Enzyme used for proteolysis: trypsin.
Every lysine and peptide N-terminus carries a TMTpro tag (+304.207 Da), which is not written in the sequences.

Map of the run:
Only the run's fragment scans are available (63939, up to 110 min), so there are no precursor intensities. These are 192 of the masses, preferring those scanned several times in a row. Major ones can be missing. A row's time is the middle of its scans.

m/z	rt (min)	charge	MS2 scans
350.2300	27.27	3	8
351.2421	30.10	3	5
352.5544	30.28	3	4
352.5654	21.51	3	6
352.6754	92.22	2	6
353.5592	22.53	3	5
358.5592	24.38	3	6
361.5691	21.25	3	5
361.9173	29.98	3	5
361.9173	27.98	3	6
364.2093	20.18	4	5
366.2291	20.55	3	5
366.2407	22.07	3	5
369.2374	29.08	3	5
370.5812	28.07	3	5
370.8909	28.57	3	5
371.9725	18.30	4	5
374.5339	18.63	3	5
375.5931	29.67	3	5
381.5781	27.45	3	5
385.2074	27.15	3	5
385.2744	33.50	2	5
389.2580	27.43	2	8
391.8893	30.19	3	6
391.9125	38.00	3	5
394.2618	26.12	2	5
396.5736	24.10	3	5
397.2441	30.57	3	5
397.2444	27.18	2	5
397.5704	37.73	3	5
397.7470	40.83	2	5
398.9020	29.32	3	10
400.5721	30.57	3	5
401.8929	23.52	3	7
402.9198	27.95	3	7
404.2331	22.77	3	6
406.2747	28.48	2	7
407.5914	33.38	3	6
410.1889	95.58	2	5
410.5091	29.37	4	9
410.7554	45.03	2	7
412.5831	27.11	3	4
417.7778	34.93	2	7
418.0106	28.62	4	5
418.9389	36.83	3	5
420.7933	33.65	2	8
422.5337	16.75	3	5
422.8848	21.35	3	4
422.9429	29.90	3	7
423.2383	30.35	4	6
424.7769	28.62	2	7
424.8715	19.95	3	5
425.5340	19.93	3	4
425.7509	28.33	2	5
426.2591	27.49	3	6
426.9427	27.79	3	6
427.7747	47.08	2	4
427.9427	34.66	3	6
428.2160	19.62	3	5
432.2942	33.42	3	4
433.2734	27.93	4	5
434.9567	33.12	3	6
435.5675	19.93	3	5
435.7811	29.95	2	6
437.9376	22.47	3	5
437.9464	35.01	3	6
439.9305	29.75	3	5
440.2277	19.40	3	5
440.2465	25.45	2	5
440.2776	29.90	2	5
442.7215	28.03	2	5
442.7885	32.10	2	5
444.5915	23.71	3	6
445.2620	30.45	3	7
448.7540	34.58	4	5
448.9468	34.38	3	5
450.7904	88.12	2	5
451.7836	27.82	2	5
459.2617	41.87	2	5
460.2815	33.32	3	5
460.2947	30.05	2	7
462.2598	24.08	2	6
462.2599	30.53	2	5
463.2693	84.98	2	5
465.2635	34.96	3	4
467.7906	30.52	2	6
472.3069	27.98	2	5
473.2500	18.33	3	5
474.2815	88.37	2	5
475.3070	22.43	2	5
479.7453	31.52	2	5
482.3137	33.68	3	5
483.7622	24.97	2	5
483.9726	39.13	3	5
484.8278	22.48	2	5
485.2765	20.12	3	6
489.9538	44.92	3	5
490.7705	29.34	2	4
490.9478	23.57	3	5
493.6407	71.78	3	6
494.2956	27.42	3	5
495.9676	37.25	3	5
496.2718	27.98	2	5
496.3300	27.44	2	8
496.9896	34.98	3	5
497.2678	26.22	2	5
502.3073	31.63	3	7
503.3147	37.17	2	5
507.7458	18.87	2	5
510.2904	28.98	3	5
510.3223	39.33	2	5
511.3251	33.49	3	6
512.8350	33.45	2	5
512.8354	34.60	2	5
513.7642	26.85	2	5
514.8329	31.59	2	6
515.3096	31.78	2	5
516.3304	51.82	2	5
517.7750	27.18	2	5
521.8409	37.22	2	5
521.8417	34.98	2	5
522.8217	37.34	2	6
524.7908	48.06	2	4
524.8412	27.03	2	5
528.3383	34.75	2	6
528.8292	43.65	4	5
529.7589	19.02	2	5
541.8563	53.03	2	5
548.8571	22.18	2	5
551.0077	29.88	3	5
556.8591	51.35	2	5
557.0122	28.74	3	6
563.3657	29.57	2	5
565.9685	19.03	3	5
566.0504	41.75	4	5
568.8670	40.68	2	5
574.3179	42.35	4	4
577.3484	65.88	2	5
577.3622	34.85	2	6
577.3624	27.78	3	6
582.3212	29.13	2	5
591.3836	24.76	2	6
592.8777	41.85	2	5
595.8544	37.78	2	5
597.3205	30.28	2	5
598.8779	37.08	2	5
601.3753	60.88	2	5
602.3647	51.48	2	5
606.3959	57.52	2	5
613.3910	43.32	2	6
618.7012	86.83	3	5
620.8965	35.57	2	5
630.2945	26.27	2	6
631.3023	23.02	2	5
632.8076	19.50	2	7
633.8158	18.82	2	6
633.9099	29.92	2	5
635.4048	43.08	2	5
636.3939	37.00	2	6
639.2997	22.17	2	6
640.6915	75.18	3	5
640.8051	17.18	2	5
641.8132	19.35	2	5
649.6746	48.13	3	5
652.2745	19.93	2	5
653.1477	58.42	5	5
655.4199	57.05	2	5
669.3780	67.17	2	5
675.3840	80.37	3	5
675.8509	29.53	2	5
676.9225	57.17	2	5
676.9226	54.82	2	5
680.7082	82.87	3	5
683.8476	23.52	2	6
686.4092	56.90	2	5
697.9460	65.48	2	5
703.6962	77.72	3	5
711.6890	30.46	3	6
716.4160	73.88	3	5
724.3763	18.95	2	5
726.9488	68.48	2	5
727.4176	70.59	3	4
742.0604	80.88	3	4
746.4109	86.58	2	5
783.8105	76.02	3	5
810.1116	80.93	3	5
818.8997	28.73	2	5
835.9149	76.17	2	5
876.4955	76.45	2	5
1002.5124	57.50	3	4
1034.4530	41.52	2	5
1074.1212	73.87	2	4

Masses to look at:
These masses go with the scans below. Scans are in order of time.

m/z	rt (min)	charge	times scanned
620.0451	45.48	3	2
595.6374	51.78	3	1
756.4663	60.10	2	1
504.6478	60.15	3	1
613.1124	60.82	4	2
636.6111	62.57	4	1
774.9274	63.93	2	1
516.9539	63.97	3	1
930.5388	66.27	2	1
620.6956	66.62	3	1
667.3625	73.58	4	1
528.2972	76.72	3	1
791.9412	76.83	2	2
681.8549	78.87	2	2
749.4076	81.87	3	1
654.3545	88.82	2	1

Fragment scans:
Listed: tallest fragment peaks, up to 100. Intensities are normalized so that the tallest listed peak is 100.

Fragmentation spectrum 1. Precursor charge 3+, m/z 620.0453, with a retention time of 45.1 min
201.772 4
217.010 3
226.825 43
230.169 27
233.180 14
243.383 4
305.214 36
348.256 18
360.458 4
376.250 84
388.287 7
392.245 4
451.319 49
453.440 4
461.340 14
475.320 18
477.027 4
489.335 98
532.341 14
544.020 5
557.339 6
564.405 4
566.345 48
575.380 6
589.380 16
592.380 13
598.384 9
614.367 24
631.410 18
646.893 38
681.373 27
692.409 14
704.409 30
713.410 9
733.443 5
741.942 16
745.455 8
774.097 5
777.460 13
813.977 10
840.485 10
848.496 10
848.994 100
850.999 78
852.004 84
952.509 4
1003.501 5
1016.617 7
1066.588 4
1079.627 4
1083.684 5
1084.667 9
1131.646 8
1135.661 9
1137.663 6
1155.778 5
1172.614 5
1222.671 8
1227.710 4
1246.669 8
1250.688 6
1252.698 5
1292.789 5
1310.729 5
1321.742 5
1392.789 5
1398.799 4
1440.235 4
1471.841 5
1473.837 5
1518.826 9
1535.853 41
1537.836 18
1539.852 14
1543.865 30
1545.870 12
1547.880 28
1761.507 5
First choice: AVGVNKN(+0.98)DK
Estimated confidence: high, 99%
Annotation: y1 451.319, y2 566.345, y3 681.373, y4++ 557.339, y5 1227.710, y5++ 614.367, y7++ 692.409, y8++ 741.942, b1 376.250, b2 475.320, b3 532.341, b4 631.410, b5 745.455, b6++ 589.380, b7 1292.789, b7++ 646.893, b8++ 704.409, a1 348.256, intact tag 305.214

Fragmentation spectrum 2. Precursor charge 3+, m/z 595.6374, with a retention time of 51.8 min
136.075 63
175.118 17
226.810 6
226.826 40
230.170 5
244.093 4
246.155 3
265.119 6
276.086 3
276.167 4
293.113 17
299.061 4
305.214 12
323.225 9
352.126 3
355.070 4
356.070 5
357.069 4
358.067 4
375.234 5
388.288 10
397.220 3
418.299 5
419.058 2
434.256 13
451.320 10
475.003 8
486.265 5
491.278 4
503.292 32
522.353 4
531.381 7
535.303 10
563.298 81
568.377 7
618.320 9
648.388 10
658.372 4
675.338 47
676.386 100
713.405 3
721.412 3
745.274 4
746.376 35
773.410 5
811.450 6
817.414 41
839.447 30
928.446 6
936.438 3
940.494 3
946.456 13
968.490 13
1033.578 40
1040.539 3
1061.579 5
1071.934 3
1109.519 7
First choice: EEIYEAAGDQTVR
Estimated confidence: high, 99%
Annotation: y1 175.118, y3 375.234, y4 503.292, y5 618.320, y6 675.338, y7 746.376, y8 817.414, y9 946.456, y10 1109.519, b1 434.256, b2 563.298, b3 676.386, b4 839.447, b5 968.490, y4-NH3 486.265, y9-H2O 928.446, b3-H2O 658.372, a2 535.303, a3 648.388, a4 811.450, a5 940.494, internal-DQ 244.093, internal-YE-CO 265.119, internal-YE 293.113, imm(Y) 136.075, intact tag 305.214

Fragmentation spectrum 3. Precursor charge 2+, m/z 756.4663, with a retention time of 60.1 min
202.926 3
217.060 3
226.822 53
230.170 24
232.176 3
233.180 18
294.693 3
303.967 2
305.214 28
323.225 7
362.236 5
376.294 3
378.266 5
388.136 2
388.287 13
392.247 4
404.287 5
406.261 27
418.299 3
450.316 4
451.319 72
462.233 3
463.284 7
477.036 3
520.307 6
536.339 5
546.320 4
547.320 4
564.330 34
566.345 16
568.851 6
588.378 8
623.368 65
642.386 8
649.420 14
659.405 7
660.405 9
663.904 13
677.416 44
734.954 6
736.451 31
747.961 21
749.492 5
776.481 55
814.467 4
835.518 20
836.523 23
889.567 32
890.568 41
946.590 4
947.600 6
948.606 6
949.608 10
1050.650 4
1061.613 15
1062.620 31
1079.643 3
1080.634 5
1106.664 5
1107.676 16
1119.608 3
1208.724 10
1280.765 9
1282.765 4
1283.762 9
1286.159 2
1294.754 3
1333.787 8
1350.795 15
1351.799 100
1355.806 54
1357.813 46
First choice: TGTIVIGDK
Estimated confidence: high, 99%
Annotation: y1 451.319, y2 566.345, y3 623.368, y4 736.451, y5 835.518, y6 948.606, y8 1106.664, b1 406.261, b2 463.284, b3 564.330, b4 677.416, b5 776.481, b6 889.567, b7 946.590, b8 1061.613, b3-H2O 546.320, b4-H2O 659.405, a1 378.266, a3 536.339, a4 649.420, intact tag 305.214

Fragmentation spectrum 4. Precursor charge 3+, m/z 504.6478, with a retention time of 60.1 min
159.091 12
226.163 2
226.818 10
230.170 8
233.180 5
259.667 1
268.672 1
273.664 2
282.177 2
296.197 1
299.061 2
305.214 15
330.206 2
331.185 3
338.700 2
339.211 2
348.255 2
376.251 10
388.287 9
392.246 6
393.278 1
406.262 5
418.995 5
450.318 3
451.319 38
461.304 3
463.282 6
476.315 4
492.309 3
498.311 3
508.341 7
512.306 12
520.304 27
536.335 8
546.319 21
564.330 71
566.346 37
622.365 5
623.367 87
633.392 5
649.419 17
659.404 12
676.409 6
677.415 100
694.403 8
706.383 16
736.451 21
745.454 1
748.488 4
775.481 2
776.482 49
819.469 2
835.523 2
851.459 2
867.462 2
Same neutral mass as scan 3, in a different charge state and at about the same time. Shared peaks include that scan's b3, b4, b5, y1, y2, y3, y4 and y5.
First choice: TGTIVIGDK
Estimated confidence: high, 99%
Annotation: y1 451.319, y1++ 226.163, y2 566.346, y3 623.367, y4 736.451, y5 835.523, b1 406.262, b2 463.282, b3 564.330, b4 677.415, b5 776.482, b3-H2O 546.319, b4-H2O 659.404, a3 536.335, a4 649.419, a5 748.488, intact tag 305.214

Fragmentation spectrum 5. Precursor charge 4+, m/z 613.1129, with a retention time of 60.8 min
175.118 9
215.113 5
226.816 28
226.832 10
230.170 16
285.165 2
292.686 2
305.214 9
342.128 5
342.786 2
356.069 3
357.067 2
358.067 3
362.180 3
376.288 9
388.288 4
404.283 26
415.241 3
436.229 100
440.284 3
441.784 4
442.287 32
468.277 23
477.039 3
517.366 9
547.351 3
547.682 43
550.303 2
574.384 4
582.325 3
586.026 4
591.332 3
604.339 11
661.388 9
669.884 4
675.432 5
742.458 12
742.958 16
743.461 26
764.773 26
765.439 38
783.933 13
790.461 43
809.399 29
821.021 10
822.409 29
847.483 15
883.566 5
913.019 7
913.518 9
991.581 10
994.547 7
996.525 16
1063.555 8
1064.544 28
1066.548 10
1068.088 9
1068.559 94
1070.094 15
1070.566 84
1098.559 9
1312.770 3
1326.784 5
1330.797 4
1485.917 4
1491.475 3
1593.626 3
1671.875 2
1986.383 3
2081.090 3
First choice: YPEDPKLDYIKR
Estimated confidence: high, 98%
Annotation: y1 175.118, y4 883.566, y4++ 442.287, y8++ 821.021, y8+++ 547.682, y9+++ 586.026, y11++ 991.581, y11+++ 661.388, b1 468.277, b4 809.399, b6++ 669.884, b8++ 783.933, a1 440.284, intact tag 305.214
Another precursor seems to contribute: VLGTDGFGR (2+, m/z 613.35): y4 436.229, b2 517.366, b3 574.384, b4 675.432, b5 790.461, y8 822.409, b6 847.483, b7 994.547

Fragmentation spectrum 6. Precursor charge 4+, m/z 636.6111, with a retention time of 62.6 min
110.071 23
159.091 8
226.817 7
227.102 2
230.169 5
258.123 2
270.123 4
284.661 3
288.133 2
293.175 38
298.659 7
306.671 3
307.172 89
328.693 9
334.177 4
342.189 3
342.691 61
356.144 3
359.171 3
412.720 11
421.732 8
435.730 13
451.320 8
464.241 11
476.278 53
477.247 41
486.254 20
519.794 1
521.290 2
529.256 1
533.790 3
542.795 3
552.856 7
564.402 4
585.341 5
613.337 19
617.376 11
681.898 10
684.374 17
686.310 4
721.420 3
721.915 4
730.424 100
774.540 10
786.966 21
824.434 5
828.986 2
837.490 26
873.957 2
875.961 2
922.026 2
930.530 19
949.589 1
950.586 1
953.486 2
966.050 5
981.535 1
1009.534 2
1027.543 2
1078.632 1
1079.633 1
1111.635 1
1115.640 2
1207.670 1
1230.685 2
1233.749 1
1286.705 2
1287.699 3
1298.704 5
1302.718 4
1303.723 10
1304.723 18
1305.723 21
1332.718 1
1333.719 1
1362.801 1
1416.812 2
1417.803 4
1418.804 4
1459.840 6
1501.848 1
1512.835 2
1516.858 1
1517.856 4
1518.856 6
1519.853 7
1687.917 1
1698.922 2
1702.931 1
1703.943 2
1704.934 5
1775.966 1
First choice: GNHAWTLPEESSRPIIK
Estimated confidence: high, 99%
Annotation: y1 451.320, y2 564.402, y4 774.540, y7++ 552.856, y8 1233.749, y8++ 617.376, y9 1362.801, y9++ 681.898, y10 1459.840, y10++ 730.424, y11++ 786.966, y12++ 837.490, y13++ 930.530, y14++ 966.050, b2 476.278, b3 613.337, b3++ 307.172, b4 684.374, b4++ 342.691, b5++ 435.730, b6++ 486.254, b7++ 542.795, y10-H2O++ 721.420, y10-NH3++ 721.915, y13-NH3++ 922.026, b3-NH3++ 298.659, b4-NH3++ 334.177, b6-H2O 953.486, b6-H2O++ 477.247, b7-H2O++ 533.790, a3 585.341, internal-PE 227.102, internal-AW 258.123, internal-WT-H2O 270.123, internal-WT 288.133, internal-PEE 356.144, internal-AWT 359.171, internal-PEESSR 686.310, imm(H) 110.071, imm(W) 159.091

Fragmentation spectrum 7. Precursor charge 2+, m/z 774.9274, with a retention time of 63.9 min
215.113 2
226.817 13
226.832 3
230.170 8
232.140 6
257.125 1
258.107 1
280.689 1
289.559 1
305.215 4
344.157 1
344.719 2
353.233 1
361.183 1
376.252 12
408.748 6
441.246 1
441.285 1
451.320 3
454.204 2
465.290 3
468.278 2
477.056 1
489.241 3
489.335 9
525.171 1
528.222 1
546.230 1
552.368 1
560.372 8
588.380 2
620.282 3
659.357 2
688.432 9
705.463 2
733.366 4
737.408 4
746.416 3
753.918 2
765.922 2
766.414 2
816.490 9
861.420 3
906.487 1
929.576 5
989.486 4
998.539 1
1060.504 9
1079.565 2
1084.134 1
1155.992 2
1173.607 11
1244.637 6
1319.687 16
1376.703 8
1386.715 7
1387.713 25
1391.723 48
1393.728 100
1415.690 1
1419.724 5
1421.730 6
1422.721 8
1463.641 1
First choice: ALAQQLMQERG
Estimated confidence: high, 99%
Annotation: y2 232.140, y3 361.183, y4 489.241, y5 620.282, y6 733.366, y7 861.420, y8 989.486, y10 1173.607, b1 376.252, b2 489.335, b3 560.372, b4 688.432, b5 816.490, b6 929.576, b10++ 737.408, y2-NH3 215.113, y3-NH3 344.157, p-H2O++ 765.922, p-NH3++ 766.414, internal-LAQQ 441.246, intact tag 305.215

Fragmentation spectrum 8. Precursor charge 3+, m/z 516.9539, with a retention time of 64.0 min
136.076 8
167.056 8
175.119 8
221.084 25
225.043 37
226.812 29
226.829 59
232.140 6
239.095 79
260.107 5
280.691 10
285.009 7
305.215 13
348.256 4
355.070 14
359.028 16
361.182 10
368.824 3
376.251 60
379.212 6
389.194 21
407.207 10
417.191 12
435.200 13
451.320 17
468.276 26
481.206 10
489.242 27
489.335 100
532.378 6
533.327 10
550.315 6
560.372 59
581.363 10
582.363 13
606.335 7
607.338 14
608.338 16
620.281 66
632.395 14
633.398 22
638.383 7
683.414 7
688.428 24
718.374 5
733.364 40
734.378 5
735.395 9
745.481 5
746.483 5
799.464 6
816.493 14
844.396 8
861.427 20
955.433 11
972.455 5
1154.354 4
The same neutral mass as scan 7, in a different charge state and at about the same time. Shared peaks include that scan's b4, b5, y2, y3, y4, y5, y6 and y7.
First choice: ALAQQLMQERG
Estimated confidence: high, 99%
Annotation: y2 232.140, y3 361.182, y4 489.242, y5 620.281, y6 733.364, y7 861.427, b1 376.251, b2 489.335, b3 560.372, b4 688.428, b5 816.493, y7-NH3 844.396, y8-NH3 972.455, b5-NH3 799.464, a1 348.256, a3 532.378, internal-MQ 260.107, intact tag 305.215

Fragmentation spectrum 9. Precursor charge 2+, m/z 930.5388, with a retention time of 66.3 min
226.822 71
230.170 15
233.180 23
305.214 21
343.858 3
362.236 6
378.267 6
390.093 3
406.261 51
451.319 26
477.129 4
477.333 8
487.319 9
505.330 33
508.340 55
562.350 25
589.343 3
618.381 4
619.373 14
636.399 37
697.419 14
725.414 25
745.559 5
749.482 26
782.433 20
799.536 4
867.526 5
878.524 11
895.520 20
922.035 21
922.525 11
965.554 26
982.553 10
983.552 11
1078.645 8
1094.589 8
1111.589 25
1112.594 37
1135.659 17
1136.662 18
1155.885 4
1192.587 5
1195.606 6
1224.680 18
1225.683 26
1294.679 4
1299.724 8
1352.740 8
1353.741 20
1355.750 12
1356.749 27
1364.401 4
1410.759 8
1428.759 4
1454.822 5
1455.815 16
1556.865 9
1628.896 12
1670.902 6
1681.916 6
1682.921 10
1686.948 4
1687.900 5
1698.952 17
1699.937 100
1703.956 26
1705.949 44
First choice: TVGYGLSEIQGK
Estimated confidence: high, 99%
Annotation: y1 451.319, y2 508.340, y3 636.399, y4 749.482, y5 878.524, y6 965.554, y7 1078.645, y8 1135.659, y10 1355.750, y11 1454.822, b1 406.261, b2 505.330, b3 562.350, b4 725.414, b5 782.433, b6 895.520, b7 982.553, b8 1111.589, b9 1224.680, b10 1352.740, y3-NH3 619.373, b2-H2O 487.319, a1 378.267, a2 477.333, a4 697.419, a6 867.526, p-NH3++ 922.035, intact tag 305.214, b7 13C 983.552, y8 13C 1136.662, b9 13C 1225.683

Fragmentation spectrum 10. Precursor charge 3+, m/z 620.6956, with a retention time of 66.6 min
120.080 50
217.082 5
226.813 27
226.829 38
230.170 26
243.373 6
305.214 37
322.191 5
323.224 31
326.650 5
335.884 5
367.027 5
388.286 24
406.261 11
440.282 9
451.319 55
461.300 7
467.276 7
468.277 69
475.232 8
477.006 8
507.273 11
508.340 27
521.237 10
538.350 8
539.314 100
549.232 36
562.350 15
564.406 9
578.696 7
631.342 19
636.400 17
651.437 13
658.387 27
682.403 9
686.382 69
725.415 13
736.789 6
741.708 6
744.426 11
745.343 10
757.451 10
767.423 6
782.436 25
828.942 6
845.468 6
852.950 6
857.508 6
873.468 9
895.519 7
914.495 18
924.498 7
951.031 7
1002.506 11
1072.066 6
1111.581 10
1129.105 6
Same neutral mass as scan 9, at another charge and at about the same time. Recurring here: scan 9's b1, b3, b4, b5, b6, y1, y2 and y3.
First choice: TVGYGLSEIQGK
Estimated confidence: high, 99%
Annotation: y1 451.319, y2 508.340, y3 636.400, b1 406.261, b3 562.350, b4 725.415, b5 782.436, b6 895.519, intact tag 305.214

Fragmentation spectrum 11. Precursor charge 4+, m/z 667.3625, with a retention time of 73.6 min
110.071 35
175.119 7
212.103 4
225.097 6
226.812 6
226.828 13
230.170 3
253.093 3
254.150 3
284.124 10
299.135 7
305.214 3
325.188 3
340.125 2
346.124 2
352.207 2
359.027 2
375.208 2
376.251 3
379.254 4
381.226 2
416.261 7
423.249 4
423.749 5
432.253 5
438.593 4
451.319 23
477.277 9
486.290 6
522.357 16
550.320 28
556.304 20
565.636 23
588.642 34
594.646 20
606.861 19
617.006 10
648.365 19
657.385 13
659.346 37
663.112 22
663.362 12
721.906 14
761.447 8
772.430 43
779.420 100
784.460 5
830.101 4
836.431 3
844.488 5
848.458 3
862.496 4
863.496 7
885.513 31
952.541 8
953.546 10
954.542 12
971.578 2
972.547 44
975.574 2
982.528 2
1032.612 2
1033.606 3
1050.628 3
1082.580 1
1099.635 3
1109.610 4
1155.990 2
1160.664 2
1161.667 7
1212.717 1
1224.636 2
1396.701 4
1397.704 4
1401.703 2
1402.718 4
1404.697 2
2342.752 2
First choice: RPNLWQITEDHSLINEQLR
Estimated confidence: high, 99%
Annotation: y1 175.119, y3 416.261, y5 659.346, y6 772.430, y7 885.513, y8 972.547, y9 1109.610, y10 1224.636, b5 971.578, b5++ 486.290, b6 1099.635, b6++ 550.320, b7 1212.717, b7++ 606.861, b8++ 657.385, b9++ 721.906, b10++ 779.420, b11+++ 565.636, b12+++ 594.646, b5-NH3 954.542, p-NH3++++ 663.112, internal-PN 212.103, internal-HS 225.097, internal-DH 253.093, internal-PNL 325.188, internal-DHS 340.125, internal-TED 346.124, imm(H) 110.071, intact tag 305.214, p-NH3++++ 13C 663.362
Another precursor seems to contribute: AGSGALTLGQPNSPGVPADFAK (4+, m/z 666.62): y1 451.319, y2 522.357, b5 648.365, b6 761.447, b7 862.496, y6 952.541, b8 975.574, b10 1160.664

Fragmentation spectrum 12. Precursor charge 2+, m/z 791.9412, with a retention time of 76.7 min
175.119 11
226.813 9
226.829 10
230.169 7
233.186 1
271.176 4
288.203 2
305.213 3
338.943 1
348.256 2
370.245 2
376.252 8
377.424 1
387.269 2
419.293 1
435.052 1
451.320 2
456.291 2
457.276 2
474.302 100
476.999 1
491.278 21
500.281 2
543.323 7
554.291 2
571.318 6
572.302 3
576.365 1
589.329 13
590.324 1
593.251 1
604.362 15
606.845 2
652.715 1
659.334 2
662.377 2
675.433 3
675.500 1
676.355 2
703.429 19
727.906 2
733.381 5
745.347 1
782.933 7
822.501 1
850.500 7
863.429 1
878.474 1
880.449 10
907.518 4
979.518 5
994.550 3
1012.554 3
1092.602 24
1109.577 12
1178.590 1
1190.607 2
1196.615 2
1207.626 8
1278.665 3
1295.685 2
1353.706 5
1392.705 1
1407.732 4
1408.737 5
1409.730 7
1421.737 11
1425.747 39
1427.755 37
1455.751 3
First choice: ADLVFGSN(+0.98)SVLR
Estimated confidence: high, 99%
Annotation: y1 175.119, y2 288.203, y3 387.269, y4 474.302, y5 589.329, y6 676.355, y7 733.381, y8 880.449, y9 979.518, y10 1092.602, y11 1207.626, b1 376.252, b2 491.278, b3 604.362, b4 703.429, b5 850.500, b6 907.518, b7 994.550, b8 1109.577, b9 1196.615, b10 1295.685, y2-NH3 271.176, y3-NH3 370.245, y4-H2O 456.291, y4-NH3 457.276, y5-H2O 571.318, y5-NH3 572.302, y6-NH3 659.334, y8-NH3 863.429, y11-NH3 1190.607, b9-H2O 1178.590, a1 348.256, a3 576.365, a4 675.433, a5 822.501, p-H2O++ 782.933, intact tag 305.213

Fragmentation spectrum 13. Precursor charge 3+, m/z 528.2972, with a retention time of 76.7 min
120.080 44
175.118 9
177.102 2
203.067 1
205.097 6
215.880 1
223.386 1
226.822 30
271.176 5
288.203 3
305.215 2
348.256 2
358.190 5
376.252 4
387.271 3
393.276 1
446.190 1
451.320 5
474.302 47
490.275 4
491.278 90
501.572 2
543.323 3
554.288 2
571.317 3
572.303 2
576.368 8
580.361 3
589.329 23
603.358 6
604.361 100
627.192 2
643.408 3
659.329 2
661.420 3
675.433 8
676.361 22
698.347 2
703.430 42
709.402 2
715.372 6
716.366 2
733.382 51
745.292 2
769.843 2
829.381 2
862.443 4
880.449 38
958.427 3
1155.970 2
The same neutral mass as scan 12, at another charge and at about the same time. The peaks in common include scan 12's y1, y2, y3, y4, y5, y6, y7 and y8.
First choice: ADLVFGSN(+0.98)SVLR
Estimated confidence: high, 99%
Annotation: y1 175.118, y2 288.203, y3 387.271, y4 474.302, y5 589.329, y6 676.361, y7 733.382, y8 880.449, b1 376.252, b2 491.278, b3 604.361, b4 703.430, y2-NH3 271.176, y5-H2O 571.317, y5-NH3 572.303, y6-NH3 659.329, y7-H2O 715.372, y7-H2O++ 358.190, y8-H2O 862.443, a1 348.256, a3 576.368, a4 675.433, internal-FG-CO 177.102, internal-SN(+0.98) 203.067, internal-FG 205.097, imm(F) 120.080, intact tag 305.215

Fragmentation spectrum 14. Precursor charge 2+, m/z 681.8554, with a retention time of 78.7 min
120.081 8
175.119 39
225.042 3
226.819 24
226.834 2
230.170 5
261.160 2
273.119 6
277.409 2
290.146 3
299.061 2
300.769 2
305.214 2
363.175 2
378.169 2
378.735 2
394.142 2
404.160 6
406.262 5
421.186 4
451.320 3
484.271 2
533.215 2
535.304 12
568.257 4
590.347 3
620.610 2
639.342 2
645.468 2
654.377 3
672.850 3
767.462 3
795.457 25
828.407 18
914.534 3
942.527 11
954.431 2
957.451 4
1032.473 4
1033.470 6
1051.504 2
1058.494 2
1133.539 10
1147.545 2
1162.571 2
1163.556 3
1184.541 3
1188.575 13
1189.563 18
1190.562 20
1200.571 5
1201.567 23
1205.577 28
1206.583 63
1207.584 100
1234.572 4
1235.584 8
First choice: TEFLFMDR
Estimated confidence: high, 99%
Annotation: y1 175.119, y2 290.146, y3 421.186, y4 568.257, y6 828.407, y7 957.451, b1 406.262, b2 535.304, b4 795.457, b5 942.527, y2-NH3 273.119, y3-NH3 404.160, a3 654.377, a4 767.462, a5 914.534, p-H2O++ 672.850, internal-FMD 394.142, imm(F) 120.081, intact tag 305.214

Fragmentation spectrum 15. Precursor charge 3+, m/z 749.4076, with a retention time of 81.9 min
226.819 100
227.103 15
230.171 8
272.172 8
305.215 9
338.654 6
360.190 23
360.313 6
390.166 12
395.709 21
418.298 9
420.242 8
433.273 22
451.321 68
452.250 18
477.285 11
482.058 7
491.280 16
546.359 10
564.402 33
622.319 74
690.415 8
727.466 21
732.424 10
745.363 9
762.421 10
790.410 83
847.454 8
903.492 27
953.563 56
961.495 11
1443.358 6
First choice: DAMPAIMSATPEYIK
Estimated confidence: high, 99%
Annotation: y1 451.321, y2 564.402, y3 727.466, y5 953.563, y5++ 477.285, b1 420.242, b2 491.280, b3 622.319, b5 790.410, b6 903.492, internal-PE 227.103, internal-PEY 390.166, intact tag 305.215

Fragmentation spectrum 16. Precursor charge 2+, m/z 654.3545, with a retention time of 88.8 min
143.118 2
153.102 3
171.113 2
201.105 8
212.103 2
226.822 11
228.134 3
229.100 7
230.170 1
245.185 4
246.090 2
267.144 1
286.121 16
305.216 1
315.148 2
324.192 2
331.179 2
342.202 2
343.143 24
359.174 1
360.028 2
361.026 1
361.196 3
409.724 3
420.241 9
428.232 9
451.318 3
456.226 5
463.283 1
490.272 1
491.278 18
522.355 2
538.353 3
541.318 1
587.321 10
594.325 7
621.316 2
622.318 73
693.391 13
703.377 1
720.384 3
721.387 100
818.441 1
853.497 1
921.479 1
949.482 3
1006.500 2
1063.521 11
First choice: DAMVPMGGLL
Estimated confidence: high, 99%
Annotation: y2 245.185, y5 490.272, y6 587.321, b1 420.241, b2 491.278, b3 622.318, b4 721.387, b5 818.441, b6 949.482, b7 1006.500, b8 1063.521, b4-H2O 703.377, a2 463.283, a3 594.325, a4 693.391, a6 921.479, internal-GL-CO 143.118, internal-GL 171.113, internal-PM-CO 201.105, internal-GGL 228.134, internal-PM 229.100, internal-MGG 246.090, internal-PMG 286.121, internal-PMGG 343.143, internal-MGGL 359.174, internal-PMGGL 456.226, intact tag 305.216

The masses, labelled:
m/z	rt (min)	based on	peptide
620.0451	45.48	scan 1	AVGVNKN(+0.98)DK
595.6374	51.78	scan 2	EEIYEAAGDQTVR
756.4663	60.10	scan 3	TGTIVIGDK
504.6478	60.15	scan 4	TGTIVIGDK
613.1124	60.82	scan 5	YPEDPKLDYIKR
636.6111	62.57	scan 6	GNHAWTLPEESSRPIIK
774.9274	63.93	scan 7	ALAQQLMQERG
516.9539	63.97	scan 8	ALAQQLMQERG
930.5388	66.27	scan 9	TVGYGLSEIQGK
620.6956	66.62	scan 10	TVGYGLSEIQGK
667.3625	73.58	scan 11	RPNLWQITEDHSLINEQLR
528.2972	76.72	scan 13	ADLVFGSN(+0.98)SVLR
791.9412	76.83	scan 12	ADLVFGSN(+0.98)SVLR
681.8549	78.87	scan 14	TEFLFMDR
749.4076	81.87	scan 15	DAMPAIMSATPEYIK
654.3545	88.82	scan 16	DAMVPMGGLL